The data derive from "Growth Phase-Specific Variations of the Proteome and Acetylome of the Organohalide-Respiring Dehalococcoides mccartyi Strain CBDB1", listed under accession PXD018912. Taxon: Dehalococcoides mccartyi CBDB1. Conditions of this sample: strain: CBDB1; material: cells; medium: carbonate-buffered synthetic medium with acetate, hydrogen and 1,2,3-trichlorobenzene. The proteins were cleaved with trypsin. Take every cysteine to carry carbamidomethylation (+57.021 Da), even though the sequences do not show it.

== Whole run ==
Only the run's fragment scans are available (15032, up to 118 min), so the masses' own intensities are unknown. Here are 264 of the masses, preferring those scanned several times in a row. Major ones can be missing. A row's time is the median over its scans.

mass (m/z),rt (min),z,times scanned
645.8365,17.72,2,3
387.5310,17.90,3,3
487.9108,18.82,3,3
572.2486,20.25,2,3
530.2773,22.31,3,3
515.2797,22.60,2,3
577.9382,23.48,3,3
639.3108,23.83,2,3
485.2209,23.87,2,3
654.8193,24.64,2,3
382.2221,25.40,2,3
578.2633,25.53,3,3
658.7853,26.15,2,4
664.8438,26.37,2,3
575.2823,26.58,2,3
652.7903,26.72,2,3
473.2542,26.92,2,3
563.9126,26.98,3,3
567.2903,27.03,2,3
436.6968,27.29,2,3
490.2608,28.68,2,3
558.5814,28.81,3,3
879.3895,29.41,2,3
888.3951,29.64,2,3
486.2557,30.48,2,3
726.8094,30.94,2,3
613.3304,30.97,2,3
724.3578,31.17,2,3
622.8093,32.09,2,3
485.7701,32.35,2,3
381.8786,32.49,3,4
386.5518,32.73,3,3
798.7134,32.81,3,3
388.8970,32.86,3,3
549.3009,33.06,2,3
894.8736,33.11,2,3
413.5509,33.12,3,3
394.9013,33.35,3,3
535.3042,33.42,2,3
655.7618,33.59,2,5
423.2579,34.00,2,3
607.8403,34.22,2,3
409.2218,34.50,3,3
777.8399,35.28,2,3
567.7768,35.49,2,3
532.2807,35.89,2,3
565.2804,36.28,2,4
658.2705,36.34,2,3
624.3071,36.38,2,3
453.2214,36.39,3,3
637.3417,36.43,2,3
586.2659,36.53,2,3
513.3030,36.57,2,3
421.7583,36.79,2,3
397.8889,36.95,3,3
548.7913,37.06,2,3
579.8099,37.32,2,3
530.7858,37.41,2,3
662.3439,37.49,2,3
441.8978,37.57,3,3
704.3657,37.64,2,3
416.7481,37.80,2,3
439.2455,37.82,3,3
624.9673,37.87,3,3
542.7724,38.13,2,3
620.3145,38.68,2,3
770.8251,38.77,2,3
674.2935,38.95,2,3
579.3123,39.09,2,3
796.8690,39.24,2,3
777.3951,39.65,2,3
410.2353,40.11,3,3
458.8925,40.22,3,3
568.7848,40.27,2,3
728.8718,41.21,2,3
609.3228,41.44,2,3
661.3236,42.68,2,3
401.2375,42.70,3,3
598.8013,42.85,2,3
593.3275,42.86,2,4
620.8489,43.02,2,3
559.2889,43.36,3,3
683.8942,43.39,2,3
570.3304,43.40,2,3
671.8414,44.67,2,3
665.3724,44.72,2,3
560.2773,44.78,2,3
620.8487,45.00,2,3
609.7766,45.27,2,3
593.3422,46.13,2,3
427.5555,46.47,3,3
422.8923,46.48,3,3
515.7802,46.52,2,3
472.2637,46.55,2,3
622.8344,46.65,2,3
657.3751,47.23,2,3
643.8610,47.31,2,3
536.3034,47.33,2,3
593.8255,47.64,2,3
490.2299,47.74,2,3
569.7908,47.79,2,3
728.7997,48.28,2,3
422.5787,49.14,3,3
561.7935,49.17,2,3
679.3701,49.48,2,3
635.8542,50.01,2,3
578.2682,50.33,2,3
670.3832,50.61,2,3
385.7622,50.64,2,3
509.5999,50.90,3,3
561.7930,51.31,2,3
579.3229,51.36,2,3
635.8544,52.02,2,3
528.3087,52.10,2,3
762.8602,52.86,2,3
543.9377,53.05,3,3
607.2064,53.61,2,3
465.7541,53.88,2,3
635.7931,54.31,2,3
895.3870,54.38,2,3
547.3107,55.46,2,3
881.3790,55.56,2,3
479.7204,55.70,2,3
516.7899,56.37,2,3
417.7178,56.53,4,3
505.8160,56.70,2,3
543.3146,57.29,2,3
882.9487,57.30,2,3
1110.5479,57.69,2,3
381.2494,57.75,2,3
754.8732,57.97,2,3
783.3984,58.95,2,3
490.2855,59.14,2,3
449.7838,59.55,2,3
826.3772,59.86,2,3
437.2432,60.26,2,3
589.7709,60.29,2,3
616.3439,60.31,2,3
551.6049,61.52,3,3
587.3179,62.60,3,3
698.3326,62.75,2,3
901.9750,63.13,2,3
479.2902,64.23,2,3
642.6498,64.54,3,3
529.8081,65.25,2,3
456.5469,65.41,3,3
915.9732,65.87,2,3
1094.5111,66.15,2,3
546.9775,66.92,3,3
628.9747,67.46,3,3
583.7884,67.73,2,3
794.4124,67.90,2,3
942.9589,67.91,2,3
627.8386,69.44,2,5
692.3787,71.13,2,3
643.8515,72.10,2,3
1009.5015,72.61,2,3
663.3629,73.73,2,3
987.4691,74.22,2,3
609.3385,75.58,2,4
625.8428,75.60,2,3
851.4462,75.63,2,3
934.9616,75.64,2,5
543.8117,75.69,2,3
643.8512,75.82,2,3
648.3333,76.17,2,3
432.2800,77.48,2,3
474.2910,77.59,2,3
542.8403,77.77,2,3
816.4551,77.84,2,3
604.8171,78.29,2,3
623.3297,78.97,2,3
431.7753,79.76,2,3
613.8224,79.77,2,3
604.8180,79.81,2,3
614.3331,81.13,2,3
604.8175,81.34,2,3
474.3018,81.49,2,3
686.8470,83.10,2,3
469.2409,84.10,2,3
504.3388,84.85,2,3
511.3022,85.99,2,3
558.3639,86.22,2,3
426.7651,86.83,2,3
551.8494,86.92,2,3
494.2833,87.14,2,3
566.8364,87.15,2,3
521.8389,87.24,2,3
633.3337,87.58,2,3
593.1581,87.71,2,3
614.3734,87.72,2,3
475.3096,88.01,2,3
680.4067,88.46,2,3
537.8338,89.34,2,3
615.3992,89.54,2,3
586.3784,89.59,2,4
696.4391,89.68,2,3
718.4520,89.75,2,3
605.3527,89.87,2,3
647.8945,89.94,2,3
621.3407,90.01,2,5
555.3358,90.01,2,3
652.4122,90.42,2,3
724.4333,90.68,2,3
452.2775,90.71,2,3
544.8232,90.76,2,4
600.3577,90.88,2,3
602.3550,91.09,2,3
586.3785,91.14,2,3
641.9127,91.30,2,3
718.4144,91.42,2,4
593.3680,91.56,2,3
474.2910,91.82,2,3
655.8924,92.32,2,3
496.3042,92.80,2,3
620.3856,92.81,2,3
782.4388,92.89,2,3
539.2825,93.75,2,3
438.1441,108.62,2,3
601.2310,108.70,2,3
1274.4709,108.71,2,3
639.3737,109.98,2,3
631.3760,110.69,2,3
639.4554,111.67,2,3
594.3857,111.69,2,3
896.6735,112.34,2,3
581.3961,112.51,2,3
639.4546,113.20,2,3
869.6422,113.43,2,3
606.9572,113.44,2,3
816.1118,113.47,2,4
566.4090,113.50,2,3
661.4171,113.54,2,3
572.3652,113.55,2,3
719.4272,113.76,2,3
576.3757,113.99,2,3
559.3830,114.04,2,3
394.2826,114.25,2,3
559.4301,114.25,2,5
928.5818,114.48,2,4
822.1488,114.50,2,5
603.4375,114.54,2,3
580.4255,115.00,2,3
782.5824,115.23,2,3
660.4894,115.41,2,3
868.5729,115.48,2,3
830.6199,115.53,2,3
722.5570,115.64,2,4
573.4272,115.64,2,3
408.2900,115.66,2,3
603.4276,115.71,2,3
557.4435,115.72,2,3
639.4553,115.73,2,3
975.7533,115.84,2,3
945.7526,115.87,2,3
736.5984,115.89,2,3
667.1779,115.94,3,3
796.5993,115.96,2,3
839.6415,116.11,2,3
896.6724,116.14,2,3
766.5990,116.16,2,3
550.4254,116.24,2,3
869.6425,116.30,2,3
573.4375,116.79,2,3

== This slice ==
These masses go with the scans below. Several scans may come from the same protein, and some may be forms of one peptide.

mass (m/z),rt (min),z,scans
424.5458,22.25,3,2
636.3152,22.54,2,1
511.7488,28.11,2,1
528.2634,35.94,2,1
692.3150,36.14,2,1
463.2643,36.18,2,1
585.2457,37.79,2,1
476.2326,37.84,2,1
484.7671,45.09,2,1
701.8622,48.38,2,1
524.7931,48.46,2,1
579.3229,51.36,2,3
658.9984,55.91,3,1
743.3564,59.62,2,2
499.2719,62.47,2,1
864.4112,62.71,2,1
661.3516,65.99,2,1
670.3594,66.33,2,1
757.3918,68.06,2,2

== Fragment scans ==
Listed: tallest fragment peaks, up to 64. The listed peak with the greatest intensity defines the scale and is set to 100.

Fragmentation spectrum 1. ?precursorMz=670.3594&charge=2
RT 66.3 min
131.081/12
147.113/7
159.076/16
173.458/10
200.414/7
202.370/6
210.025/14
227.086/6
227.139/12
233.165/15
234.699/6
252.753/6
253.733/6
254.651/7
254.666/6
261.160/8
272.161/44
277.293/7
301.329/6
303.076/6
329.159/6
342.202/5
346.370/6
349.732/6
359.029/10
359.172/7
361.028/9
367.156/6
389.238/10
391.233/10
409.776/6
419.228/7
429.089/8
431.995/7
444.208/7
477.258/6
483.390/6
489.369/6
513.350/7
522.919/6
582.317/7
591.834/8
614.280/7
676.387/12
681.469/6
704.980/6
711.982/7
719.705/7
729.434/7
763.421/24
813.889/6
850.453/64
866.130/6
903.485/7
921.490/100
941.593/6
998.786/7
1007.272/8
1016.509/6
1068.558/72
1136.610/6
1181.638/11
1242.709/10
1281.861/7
Putative peptide: SALFASSSSILEK, probability 99%
Peaks accounted for:
- y9, 921.490
- y10, 1068.558
- y8, 850.453
- b3, 272.161
- y7, 763.421
- b2, 159.076
- int LF-CO, 233.165
- y6, 676.387
- a2, 131.081
- y11, 1181.638
- a4, 391.233
- y3, 389.238
- int LF, 261.160
- y9-H2O, 903.485
- b4, 419.228
- y1, 147.113
- y11-H2O++, 582.317

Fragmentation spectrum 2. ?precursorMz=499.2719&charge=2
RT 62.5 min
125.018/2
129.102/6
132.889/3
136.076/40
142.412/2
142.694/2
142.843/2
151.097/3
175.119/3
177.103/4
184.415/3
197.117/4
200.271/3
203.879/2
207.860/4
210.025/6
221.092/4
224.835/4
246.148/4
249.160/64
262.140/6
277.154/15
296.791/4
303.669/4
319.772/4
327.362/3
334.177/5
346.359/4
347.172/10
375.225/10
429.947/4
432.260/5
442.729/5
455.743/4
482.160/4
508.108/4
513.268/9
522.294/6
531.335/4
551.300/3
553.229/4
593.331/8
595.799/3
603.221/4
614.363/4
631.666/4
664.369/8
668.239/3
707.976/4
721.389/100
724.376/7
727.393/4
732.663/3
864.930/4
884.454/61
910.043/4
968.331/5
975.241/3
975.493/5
Putative peptide: IYGAAFLDK, probability 99%
Peaks accounted for:
- y7, 721.389
- a2, 249.160
- y8, 884.454
- Y immonium, 136.076
- b2, 277.154
- int GAAF, 347.172
- y3, 375.225
- y5, 593.331
- y6, 664.369
- y1-H2O, 129.102
- y4, 522.294
- y2, 262.140
- y8++, 442.729
- b3, 334.177
- int YG, 221.092

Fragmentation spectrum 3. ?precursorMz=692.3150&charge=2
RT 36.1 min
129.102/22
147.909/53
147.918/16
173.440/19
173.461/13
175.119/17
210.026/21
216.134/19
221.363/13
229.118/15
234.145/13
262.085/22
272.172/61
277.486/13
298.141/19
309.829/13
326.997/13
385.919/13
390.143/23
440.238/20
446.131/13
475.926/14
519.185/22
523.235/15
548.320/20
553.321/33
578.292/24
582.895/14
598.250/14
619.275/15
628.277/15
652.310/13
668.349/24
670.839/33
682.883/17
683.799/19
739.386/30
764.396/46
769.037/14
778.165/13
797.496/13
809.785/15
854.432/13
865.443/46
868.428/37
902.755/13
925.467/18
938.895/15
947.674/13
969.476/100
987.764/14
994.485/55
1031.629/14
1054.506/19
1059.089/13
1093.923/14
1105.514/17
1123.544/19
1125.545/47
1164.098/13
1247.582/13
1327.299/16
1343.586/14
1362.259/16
Putative peptide: M(+15.99)NQETSEYIPR, probability 99%
Peaks accounted for:
- y2, 272.172
- y8, 994.485
- y7, 865.443
- y6, 764.396
- b3, 390.143
- b2, 262.085
- b4, 519.185
- y4, 548.320
- precursor-NH3++, 683.799
- y1, 175.119
- y9-NH3, 1105.514
Probably co-isolated: LDSVTEADLGHAR (2+, m/z 692.35): b2 229.118, y4 440.238, y5 553.321, y6 668.349, y7 739.386, y8 868.428, y9 969.476

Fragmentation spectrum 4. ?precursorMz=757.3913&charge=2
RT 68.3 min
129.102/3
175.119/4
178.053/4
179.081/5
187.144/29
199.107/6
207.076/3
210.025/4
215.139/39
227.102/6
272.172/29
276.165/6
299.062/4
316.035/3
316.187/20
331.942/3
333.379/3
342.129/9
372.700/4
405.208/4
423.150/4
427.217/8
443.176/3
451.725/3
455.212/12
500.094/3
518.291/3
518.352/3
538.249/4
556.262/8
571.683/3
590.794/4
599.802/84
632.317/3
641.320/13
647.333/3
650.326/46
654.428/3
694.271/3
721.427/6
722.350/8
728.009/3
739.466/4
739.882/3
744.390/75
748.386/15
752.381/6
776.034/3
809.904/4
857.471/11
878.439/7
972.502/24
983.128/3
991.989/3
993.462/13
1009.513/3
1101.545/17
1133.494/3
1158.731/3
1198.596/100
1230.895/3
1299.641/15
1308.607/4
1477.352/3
Putative peptide: TLTPEDLPEIETR, probability 99%
Peaks accounted for:
- y10, 1198.596
- y10++, 599.802
- y6, 744.390
- y11++, 650.326
- b2, 215.139
- a2, 187.144
- y8, 972.502
- b3, 316.187
- y9, 1101.545
- precursor-H2O++, 748.386
- y11, 1299.641
- y11-H2O++, 641.320
- int PEDL, 455.212
- y7, 857.471
- int PED, 342.129
- y2, 276.165
- int TP, 199.107
- int PE, 227.102
- b7-H2O, 752.381
- y10-H2O++, 590.794
- y3, 405.208
- y6++, 372.700
- y1, 175.119
- y4, 518.291
- int TPED, 443.176
- y5, 647.333

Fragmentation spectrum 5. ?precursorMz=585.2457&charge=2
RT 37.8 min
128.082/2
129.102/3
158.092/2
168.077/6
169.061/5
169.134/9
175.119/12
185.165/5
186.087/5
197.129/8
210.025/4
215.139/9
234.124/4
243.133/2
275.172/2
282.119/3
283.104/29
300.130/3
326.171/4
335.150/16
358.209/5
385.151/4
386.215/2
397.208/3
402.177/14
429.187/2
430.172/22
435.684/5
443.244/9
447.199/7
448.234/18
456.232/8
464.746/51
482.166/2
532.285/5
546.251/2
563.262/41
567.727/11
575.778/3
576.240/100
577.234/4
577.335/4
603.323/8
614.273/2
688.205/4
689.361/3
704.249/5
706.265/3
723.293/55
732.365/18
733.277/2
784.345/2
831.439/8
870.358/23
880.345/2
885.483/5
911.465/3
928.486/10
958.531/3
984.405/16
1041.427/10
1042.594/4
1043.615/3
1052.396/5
Putative peptide: QGNFCDLCR, probability 99%
Peaks accounted for:
- precursor-H2O++, 576.240
- y5, 723.293
- y4, 563.262
- b3-NH3, 283.104
- y6, 870.358
- b4-NH3, 430.172
- y3, 448.234
- y2, 335.150
- y7, 984.405
- y1, 175.119
- y8, 1041.427
- b4, 447.199
- b2-H2O, 168.077
- b2-NH3, 169.061
- y6++, 435.684
- b6-H2O, 704.249
- b2, 186.087
- b3, 300.130
- y5-NH3, 706.265
- b3-H2O, 282.119
- a2, 158.092
- b4-H2O, 429.187

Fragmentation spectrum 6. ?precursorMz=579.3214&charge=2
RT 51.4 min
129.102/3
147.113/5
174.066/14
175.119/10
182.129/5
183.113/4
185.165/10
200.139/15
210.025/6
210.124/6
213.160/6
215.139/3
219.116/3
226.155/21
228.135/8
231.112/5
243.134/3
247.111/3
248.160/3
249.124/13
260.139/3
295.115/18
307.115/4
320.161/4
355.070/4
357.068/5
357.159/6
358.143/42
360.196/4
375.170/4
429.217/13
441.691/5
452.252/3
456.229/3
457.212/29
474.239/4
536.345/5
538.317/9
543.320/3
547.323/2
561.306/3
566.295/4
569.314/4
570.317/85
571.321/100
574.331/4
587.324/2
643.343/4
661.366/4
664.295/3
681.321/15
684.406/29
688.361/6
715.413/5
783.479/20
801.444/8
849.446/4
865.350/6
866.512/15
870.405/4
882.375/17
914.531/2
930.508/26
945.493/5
Putative peptide: QVM(+15.99)VIPIADR, probability 99%
Peaks accounted for:
- y5, 571.321
- precursor-H2O++, 570.317
- b3-NH3, 358.143
- b4-NH3, 457.212
- y6, 684.406
- y8, 930.508
- y7, 783.479
- a2, 200.139
- y8-CH4SO, 866.512
- y1, 175.119
- int VI-CO, 185.165
- b2, 228.135
- b2-H2O, 210.124
- int VI, 213.160
- b3-H2O, 357.159
- b3, 375.170
- int M(+15.99)VI, 360.196
- b5-H2O, 569.314
- b4, 474.239
- b4-H2O, 456.229
- int VM(+15.99), 247.111
- int VM(+15.99)-CO, 219.116
- b5, 587.324
- precursor-CH4SO++, 547.323

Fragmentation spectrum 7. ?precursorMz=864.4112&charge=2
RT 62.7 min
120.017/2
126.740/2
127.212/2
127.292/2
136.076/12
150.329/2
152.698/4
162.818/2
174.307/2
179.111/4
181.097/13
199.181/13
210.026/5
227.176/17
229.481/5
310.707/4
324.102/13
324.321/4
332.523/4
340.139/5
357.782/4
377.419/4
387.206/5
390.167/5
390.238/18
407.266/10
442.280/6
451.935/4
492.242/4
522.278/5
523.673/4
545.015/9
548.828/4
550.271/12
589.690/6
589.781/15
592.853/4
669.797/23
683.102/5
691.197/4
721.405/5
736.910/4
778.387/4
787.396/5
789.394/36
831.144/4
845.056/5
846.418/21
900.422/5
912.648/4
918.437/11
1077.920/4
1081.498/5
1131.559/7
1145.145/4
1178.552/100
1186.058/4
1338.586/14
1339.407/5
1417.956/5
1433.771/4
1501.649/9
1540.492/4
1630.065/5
Putative peptide: LLYCPYEPANCISK, probability 90%
Peaks accounted for:
- y10, 1178.552
- y7, 789.394
- y11++, 669.797
- b3, 390.238
- b2, 227.176
- y10++, 589.781
- y11, 1338.586
- a2, 199.181
- int YC, 324.102
- b4, 550.271
- Y immonium, 136.076
- y8, 918.437
- y12, 1501.649
- int PYE, 390.167
- y9, 1081.498
- a4, 522.278
- y8-H2O, 900.422

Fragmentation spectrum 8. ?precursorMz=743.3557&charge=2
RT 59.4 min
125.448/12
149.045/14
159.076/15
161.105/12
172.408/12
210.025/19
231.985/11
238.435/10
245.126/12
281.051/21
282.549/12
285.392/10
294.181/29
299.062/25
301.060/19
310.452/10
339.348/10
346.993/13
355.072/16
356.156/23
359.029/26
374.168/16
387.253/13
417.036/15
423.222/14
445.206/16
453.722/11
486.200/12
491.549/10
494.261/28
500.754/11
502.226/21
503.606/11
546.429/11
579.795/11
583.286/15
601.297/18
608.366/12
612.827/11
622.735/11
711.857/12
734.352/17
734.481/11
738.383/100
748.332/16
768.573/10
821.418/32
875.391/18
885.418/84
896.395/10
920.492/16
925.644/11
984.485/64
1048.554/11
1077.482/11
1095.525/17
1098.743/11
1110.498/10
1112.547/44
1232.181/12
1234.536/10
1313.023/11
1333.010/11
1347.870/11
Putative peptide: TGSQQVM(+15.99)PFAEFK, probability 99%
Peaks accounted for:
- y6, 738.383
- y7, 885.418
- y8, 984.485
- y9, 1112.547
- y7-CH4SO, 821.418
- y2, 294.181
- y4, 494.261
- b4-H2O, 356.156
- b5, 502.226
- b6, 601.297
- y9-NH3, 1095.525
- precursor-H2O++, 734.352
- b7, 748.332
- int PFAE, 445.206
- b4, 374.168
- y8-CH4SO, 920.492
- b2, 159.076
- b6-H2O, 583.286
- y3, 423.222
- int PF, 245.126
- y9-CH4SO, 1048.554

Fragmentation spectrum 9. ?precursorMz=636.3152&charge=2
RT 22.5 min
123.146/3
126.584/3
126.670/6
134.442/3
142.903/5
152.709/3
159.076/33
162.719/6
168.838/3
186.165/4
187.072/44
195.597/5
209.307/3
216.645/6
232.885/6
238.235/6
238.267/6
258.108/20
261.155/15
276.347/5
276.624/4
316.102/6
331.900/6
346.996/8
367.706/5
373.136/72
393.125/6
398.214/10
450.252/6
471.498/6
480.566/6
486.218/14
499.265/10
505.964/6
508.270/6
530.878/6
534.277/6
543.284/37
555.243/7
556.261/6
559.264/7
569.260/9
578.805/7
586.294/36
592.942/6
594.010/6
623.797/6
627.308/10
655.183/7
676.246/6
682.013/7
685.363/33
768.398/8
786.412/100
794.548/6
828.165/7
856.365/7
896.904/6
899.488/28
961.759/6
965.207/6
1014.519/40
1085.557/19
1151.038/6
Putative peptide: DAADITVSTHNK, probability 99%
Peaks accounted for:
- y7, 786.412
- b4, 373.136
- b2, 187.072
- y9, 1014.519
- y10++, 543.284
- y5, 586.294
- y6, 685.363
- a2, 159.076
- y8, 899.488
- b3, 258.108
- y10, 1085.557
- y2, 261.155
- b5, 486.218
- y3, 398.214
- precursor-H2O++, 627.308
- y4, 499.265
- b6-H2O, 569.260
- y7-H2O, 768.398
- y11++, 578.805
- y8++, 450.252
- y10-H2O++, 534.277

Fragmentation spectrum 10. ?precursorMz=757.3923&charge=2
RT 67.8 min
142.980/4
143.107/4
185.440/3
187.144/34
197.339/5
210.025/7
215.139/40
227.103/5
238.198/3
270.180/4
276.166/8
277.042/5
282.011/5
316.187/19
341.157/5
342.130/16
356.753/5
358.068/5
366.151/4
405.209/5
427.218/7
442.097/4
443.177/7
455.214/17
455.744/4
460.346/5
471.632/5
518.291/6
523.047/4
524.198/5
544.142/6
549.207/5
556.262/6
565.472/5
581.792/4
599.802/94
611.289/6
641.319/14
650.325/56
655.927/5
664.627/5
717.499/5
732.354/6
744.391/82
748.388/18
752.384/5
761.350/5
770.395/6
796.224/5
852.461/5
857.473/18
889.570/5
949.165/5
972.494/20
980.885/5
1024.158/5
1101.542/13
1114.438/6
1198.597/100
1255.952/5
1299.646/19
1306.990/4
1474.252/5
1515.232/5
Same precursor as scan 4. The peaks in common include scan 4's y6, y7, y8, y9, y10, y10++, y11 and y11++.
Putative peptide: TLTPEDLPEIETR, probability 99%
Peaks accounted for:
- y10, 1198.597
- y10++, 599.802
- y6, 744.391
- y11++, 650.325
- b2, 215.139
- a2, 187.144
- y8, 972.494
- b3, 316.187
- y11, 1299.646
- precursor-H2O++, 748.388
- y7, 857.473
- int PEDL, 455.214
- int PED, 342.130
- y11-H2O++, 641.319
- y9, 1101.542
- y2, 276.166
- int TPED, 443.177
- y4, 518.291
- b7, 770.395
- y3, 405.209
- b7-H2O, 752.384
- int PE, 227.103

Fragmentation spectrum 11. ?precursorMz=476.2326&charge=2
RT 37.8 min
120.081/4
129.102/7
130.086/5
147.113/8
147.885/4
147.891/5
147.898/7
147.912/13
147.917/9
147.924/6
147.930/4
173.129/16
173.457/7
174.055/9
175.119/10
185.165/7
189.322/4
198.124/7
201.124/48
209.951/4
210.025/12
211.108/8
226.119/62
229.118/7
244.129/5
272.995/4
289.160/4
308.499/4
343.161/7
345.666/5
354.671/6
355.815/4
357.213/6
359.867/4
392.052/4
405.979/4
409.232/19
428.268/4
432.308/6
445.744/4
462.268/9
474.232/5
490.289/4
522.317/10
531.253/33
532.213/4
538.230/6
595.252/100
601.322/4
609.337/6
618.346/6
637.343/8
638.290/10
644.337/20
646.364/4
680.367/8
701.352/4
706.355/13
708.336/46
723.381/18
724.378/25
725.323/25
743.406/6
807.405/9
Putative peptide: (+43.01)-TVLGSM(+15.99)ER, probability 90%
Peaks accounted for:
- y5, 595.252
- b2-H2O, 226.119
- y6, 708.336
- y5-CH4SO, 531.253
- y6-CH4SO, 644.337
- y1, 175.119
- y7, 807.405
- y4, 538.230
- y7-CH4SO, 743.406
- y6++, 354.671
- b3, 357.213
- y4-CH4SO, 474.232
- b2, 244.129
- y6-H2O++, 345.666

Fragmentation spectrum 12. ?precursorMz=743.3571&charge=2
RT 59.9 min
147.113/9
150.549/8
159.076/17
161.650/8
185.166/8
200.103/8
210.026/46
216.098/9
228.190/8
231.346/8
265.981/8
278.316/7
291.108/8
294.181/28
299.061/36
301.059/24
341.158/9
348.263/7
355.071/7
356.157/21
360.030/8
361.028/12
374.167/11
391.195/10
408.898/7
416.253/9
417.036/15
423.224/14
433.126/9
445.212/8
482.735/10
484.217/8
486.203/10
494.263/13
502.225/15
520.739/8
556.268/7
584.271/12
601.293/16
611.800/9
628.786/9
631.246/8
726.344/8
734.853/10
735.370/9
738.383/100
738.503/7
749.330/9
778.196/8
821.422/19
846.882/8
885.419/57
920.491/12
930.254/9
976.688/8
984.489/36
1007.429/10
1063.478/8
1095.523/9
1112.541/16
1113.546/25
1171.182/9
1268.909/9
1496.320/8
Same precursor as scan 8. Recurring here: that scan's b6, y2, y3, y4, y6, y7, y8 and y9.
Putative peptide: TGSQQVM(+15.99)PFAEFK, probability 99%
Peaks accounted for:
- y6, 738.383
- y7, 885.419
- y8, 984.489
- y2, 294.181
- b4-H2O, 356.157
- y7-CH4SO, 821.422
- b2, 159.076
- b6, 601.293
- y9, 1112.541
- b5, 502.225
- y3, 423.224
- y4, 494.263
- b6-NH3, 584.271
- y8-CH4SO, 920.491
- b4, 374.167
- y10-H2O++, 611.800
- y1, 147.113
- y9-NH3, 1095.523
- int SQ, 216.098
- b10, 1063.478
- int PFAE, 445.212
- b5-H2O, 484.217

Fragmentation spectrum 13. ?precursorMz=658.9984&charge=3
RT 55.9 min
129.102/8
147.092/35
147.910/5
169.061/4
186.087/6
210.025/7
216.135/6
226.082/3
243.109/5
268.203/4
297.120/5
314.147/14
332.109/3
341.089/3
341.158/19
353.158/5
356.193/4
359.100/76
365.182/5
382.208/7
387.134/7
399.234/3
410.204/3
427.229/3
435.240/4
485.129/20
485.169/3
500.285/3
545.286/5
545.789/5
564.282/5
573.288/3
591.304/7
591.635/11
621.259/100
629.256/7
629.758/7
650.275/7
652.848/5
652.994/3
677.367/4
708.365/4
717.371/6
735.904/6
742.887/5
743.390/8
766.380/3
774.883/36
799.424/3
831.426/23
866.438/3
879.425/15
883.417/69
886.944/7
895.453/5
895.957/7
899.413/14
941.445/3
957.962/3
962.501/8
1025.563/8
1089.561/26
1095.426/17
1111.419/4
Putative peptide: ANQIDESKPISDLEIM(+15.99)R, probability 99%
Peaks accounted for:
- y13++, 774.883
- y9, 1089.561
- y14++, 831.426
- y7, 879.425
- b3, 314.147
- y9-CH4SO, 1025.563
- y13-CH4SO++ 13C, 743.390
- y15++ 13C, 895.957
- y15-NH3++, 886.944
- b2, 186.087
- y12++, 717.371
- y4, 564.282
- y11++, 652.848
- y9++ 13C, 545.789
- y15++, 895.453
- y13-CH4SO++, 742.887
- y9++, 545.286
- b3-NH3, 297.120
- y5, 677.367
- int NQI, 356.193
- y3, 435.240
- y12-H2O++, 708.365
- b2-NH3, 169.061
- y14-CH4SO++, 799.424
- a4, 399.234
- int DES, 332.109
- b4-NH3, 410.204
- precursor-H2O+++, 652.994
- y4-CH4SO, 500.285
- b4, 427.229

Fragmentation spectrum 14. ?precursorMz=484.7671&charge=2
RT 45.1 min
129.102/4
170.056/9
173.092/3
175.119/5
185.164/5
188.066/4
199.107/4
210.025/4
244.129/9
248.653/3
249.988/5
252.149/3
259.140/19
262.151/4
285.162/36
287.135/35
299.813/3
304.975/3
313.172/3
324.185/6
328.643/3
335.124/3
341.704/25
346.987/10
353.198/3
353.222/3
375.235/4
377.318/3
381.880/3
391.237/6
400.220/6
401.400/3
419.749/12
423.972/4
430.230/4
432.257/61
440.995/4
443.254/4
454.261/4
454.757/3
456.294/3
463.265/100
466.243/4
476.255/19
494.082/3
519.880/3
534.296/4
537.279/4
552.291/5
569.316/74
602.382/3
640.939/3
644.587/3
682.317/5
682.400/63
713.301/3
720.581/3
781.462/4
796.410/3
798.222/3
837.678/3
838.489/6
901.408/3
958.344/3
Putative peptide: (+43.01)-SGVLHGLSR, probability 90%
Peaks accounted for:
- y5, 569.316
- y6, 682.400
- y4, 432.257
- y5++, 285.162
- b3, 287.135
- y6++, 341.704
- precursor-NH3++, 476.255
- a3, 259.140
- y8++, 419.749
- b2-H2O, 170.056
- y8, 838.489
- b4, 400.220
- y7++, 391.237
- y1, 175.119
- y5-NH3, 552.291
- b5, 537.279
- y3, 375.235
- y7, 781.462
- y2, 262.151
- b2, 188.066

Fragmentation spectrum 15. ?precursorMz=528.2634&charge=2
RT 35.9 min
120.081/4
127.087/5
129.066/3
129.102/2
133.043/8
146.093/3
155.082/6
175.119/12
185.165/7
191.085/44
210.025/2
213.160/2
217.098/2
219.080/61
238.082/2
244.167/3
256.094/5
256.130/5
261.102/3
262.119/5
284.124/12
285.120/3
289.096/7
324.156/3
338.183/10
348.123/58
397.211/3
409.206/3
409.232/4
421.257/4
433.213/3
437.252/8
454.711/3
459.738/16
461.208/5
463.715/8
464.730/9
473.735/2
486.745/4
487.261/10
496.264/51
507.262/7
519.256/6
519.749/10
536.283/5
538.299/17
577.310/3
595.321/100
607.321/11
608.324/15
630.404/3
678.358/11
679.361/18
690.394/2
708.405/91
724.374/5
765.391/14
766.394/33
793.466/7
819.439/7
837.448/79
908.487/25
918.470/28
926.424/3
Putative peptide: M(+15.99)AELGTVYR, probability 99%
Peaks accounted for:
- y5, 595.321
- y6, 708.405
- y7, 837.448
- b2, 219.080
- b3, 348.123
- precursor-CH4SO++, 496.264
- a2, 191.085
- y8, 908.487
- y4, 538.299
- y1, 175.119
- b3-CH4SO, 284.124
- precursor-NH3++, 519.749
- y2, 338.183
- y3, 437.252
- y7-H2O, 819.439
- precursor-H2O++, 519.256
- b2-CH4SO, 155.082
- b4, 461.208
- b4-CH4SO, 397.211
- a4, 433.213
- y5-H2O, 577.310
- y6-H2O, 690.394

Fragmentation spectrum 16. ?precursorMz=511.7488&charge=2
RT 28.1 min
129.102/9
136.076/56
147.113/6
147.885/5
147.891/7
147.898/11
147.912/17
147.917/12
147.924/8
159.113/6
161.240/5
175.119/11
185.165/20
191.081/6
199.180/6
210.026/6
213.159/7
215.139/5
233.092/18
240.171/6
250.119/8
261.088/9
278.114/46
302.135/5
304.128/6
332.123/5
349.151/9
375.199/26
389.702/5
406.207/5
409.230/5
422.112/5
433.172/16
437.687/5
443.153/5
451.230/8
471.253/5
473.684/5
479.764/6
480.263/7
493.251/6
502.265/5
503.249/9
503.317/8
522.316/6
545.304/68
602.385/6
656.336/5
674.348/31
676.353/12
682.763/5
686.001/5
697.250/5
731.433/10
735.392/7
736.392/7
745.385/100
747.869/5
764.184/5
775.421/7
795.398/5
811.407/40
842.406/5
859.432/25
Putative peptide: YNAEGIAER, probability 99%
Peaks accounted for:
- y7, 745.385
- y5, 545.304
- Y immonium, 136.076
- b2, 278.114
- y6, 674.348
- y3, 375.199
- y8, 859.432
- y1, 175.119
- b3, 349.151
- b2-NH3, 261.088
- a2, 250.119
- y4-NH3, 471.253
- y8-NH3, 842.406
- b3-NH3, 332.123
- y6-H2O, 656.336

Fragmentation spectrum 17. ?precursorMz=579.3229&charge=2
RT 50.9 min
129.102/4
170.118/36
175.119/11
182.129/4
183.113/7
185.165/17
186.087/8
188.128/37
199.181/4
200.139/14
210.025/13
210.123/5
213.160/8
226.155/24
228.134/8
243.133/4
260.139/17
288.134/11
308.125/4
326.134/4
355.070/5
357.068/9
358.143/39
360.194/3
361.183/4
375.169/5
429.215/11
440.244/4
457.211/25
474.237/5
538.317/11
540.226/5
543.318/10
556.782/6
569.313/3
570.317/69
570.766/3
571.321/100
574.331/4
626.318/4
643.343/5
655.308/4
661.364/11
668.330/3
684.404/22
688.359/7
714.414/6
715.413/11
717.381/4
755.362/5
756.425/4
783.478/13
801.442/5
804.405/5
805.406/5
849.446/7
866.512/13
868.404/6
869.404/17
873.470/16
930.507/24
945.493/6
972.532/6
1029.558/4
Same precursor as scan 6. Recurring here: that scan's b2, b3, b4, y1, y5, y6, y7 and y8.
Putative peptide: QVM(+15.99)VIPIADR, probability 99%
Peaks accounted for:
- y5, 571.321
- precursor-H2O++, 570.317
- b3-NH3, 358.143
- b4-NH3, 457.211
- y8, 930.507
- y6, 684.404
- int VI-CO, 185.165
- a2, 200.139
- y8-CH4SO, 866.512
- y7, 783.478
- y1, 175.119
- b2, 228.134
- int VI, 213.160
- b4, 474.237
- b3, 375.169
- b2-H2O, 210.123
- y3, 361.183
- int M(+15.99)VI, 360.194
- b5-H2O, 569.313

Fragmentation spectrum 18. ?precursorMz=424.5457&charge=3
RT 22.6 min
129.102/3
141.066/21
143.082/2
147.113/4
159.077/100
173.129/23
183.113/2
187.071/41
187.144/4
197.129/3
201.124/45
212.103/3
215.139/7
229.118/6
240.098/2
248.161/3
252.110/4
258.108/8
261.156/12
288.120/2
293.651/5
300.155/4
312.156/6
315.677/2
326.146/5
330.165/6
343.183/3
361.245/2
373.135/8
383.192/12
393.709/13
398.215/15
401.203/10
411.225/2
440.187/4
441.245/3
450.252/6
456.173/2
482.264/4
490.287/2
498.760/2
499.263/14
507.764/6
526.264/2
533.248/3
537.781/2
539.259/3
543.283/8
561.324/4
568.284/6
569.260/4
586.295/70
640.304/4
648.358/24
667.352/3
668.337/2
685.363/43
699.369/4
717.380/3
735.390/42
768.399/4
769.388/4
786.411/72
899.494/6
The same neutral mass as scan 9, at another charge and at about the same time. Recurring here: that scan's y3, y4, y5, y6, y7, y8, y8++ and y10++.
Putative peptide: DAADITVSTHNK, probability 99%
Peaks accounted for:
- a2, 159.077
- y7, 786.411
- y5, 586.295
- int TV, 201.124
- y6, 685.363
- b2, 187.071
- int TV-CO, 173.129
- y3, 398.215
- y4, 499.263
- y7++, 393.709
- y2, 261.156
- int ADIT, 401.203
- b3, 258.108
- y10++, 543.283
- b4, 373.135
- int IT, 215.139
- int DI, 229.118
- int DIT-H2O, 312.156
- y8, 899.494
- int DIT, 330.165
- y5-H2O, 568.284
- y8++, 450.252
- y9++, 507.764
- y5++, 293.651
- int STH, 326.146
- int IT-CO, 187.144
- y7-H2O, 768.399
- int ADI, 300.155
- int HN, 252.110
- y7-NH3, 769.388
- b6-H2O, 569.260
- y1, 147.113
- int STHN, 440.187
- y6++, 343.183
- y1-H2O, 129.102
- y6-H2O, 667.352
- int IT-H2O, 197.129
- y8-H2O++, 441.245
- y9-H2O++, 498.760
- b3-H2O, 240.098
- int AA, 143.082
- int TV-H2O, 183.113

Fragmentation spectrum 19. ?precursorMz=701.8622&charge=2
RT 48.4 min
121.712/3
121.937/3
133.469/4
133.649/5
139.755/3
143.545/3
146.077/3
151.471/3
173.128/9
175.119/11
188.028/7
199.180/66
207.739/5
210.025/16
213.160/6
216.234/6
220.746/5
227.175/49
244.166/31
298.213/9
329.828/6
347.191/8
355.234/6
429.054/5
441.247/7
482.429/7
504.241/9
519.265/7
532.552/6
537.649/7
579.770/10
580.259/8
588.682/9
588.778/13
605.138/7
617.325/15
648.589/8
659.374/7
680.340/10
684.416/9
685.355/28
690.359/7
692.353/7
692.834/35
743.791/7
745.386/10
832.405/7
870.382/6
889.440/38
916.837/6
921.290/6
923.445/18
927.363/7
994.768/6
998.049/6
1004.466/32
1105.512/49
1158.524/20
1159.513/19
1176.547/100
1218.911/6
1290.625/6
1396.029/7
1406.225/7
Putative peptide: ILATDGSQIDVDR, probability 99%
Peaks accounted for:
- y11, 1176.547
- a2, 199.180
- y10, 1105.512
- b2, 227.175
- y8, 889.440
- y9, 1004.466
- y11-NH3, 1159.513
- y5, 617.325
- y11++, 588.778
- y1, 175.119
- y11-H2O++, 579.770
- y6, 745.386
- b3, 298.213
- y4, 504.241
- y11-NH3++, 580.259

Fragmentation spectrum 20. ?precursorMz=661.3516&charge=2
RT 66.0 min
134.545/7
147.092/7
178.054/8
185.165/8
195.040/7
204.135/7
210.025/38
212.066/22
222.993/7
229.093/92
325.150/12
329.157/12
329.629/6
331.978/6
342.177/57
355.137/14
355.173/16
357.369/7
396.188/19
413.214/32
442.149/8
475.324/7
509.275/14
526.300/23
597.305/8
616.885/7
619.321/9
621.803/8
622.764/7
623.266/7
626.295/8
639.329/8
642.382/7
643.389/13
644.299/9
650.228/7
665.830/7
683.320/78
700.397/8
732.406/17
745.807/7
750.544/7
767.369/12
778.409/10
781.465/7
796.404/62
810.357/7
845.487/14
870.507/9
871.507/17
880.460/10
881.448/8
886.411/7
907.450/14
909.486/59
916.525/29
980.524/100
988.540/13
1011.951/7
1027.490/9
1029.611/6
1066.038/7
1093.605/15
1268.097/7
Putative peptide: NNIALIGFM(+15.99)GAGK, probability 99%
Peaks accounted for:
- y10, 980.524
- b2, 229.093
- y7, 683.320
- y8, 796.404
- y9, 909.486
- b3, 342.177
- b4, 413.214
- y10-CH4SO, 916.525
- b5, 526.300
- b2-NH3, 212.066
- b4-NH3, 396.188
- y8-CH4SO, 732.406
- y11, 1093.605
- y9-CH4SO, 845.487
- b5-NH3, 509.275
- b3-NH3, 325.150
- y7-CH4SO, 619.321
- y6, 626.295
- y2, 204.135
- y11-CH4SO, 1029.611

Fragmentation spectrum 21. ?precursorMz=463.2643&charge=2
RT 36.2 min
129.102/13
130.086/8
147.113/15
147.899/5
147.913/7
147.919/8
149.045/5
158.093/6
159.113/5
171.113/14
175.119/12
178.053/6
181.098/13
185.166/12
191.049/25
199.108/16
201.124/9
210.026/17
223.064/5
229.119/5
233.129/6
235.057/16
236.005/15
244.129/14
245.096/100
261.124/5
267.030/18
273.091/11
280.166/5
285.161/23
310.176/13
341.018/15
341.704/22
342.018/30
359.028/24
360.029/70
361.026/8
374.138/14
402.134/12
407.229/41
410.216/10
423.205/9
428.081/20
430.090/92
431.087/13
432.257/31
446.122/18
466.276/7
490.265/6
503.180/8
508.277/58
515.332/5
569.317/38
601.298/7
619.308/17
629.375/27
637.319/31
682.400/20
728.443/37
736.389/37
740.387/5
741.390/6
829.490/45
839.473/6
Relative to scan 14, this peptide measures about 43.01 Da lighter. Recurring here: scan 14's y1, y4, y5, y5++, y6 and y6++. Shifted by that mass: that scan's b3 to 244.129.
Putative peptide: SGVLHGLSR, probability 65% or anything else, probability 35%
Peaks accounted for:
- y5, 569.317
- y4, 432.257
- y5++, 285.161
- y6++, 341.704
- y6, 682.400
- b3, 244.129
- y1, 175.119
- y1-NH3, 158.093
Probably co-isolated: PTVNQLVR (2+, m/z 463.77): b2 199.108, y4 515.332, y5 629.375, y6 728.443, y7 829.490

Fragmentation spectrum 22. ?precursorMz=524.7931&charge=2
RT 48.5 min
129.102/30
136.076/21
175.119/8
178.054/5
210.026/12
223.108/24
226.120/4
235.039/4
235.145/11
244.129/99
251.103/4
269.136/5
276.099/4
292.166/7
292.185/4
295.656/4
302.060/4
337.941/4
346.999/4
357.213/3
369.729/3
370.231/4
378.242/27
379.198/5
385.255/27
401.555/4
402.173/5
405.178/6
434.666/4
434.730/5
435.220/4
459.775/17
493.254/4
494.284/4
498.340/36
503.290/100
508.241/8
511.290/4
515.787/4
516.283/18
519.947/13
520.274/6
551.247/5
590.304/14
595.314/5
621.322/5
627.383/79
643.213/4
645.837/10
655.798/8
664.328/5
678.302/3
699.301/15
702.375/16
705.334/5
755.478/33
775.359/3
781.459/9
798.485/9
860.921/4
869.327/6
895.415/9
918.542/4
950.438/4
Putative peptide: none found

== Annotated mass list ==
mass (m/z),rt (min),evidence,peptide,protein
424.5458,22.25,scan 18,DAADITVSTHNK,aroK
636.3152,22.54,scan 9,DAADITVSTHNK,aroK
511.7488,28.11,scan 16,YNAEGIAER,Radical SAM domain protein (A0A916KN24)
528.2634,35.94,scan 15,M(+15.99)AELGTVYR,thrS
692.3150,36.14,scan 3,M(+15.99)NQETSEYIPR,Radical SAM domain protein (A0A916KN24)
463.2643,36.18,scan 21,SGVLHGLSR (uncertain),"thrS, if the peptide is right"
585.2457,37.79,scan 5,QGNFCDLCR,thrS
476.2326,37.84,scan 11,(+43.01)-TVLGSM(+15.99)ER,thrS
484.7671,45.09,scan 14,(+43.01)-SGVLHGLSR,thrS
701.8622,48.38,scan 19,ILATDGSQIDVDR,cbdbA268
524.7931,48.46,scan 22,unknown,-
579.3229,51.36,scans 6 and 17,QVM(+15.99)VIPIADR,thrS
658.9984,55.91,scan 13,ANQIDESKPISDLEIM(+15.99)R,thrS
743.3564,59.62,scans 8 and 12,TGSQQVM(+15.99)PFAEFK,thrS
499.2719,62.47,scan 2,IYGAAFLDK,thrS
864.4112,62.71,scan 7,LLYCPYEPANCISK,cbdbA268
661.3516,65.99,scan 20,NNIALIGFM(+15.99)GAGK,aroK
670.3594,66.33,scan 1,SALFASSSSILEK,cbdbA268
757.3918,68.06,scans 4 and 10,TLTPEDLPEIETR,thrS

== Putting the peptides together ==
- Scans 1, 7 and 19: 3 peptides of NurA domain-containing protein (cbdbA268, A0A916KLP8). These scans cover residues 82-94, 242-255 and 288-300 of its 401 residues.
- Scans 2, 4, 5, 6, 8, 10, 11, 12, 13, 14, 15 and 17: 9 peptides of Threonine--tRNA ligase (thrS, Q3ZXB5). These scans cover residues 2-18, 57-69, 117-125, 160-168, 299-307, 311-319, 457-464, 485-494 and 556-568 of its 582 residues. Scan 21 may belong here too.
- Scans 3 and 16: 2 peptides of Radical SAM domain protein (cbdbA1319, A0A916KN24). These scans cover residues 1-11 and 227-235 of its 334 residues.
- Scans 9, 18 and 20: 2 peptides of Shikimate kinase (aroK, Q3ZZK9). These scans cover residues 5-17 and 144-155 of its 176 residues.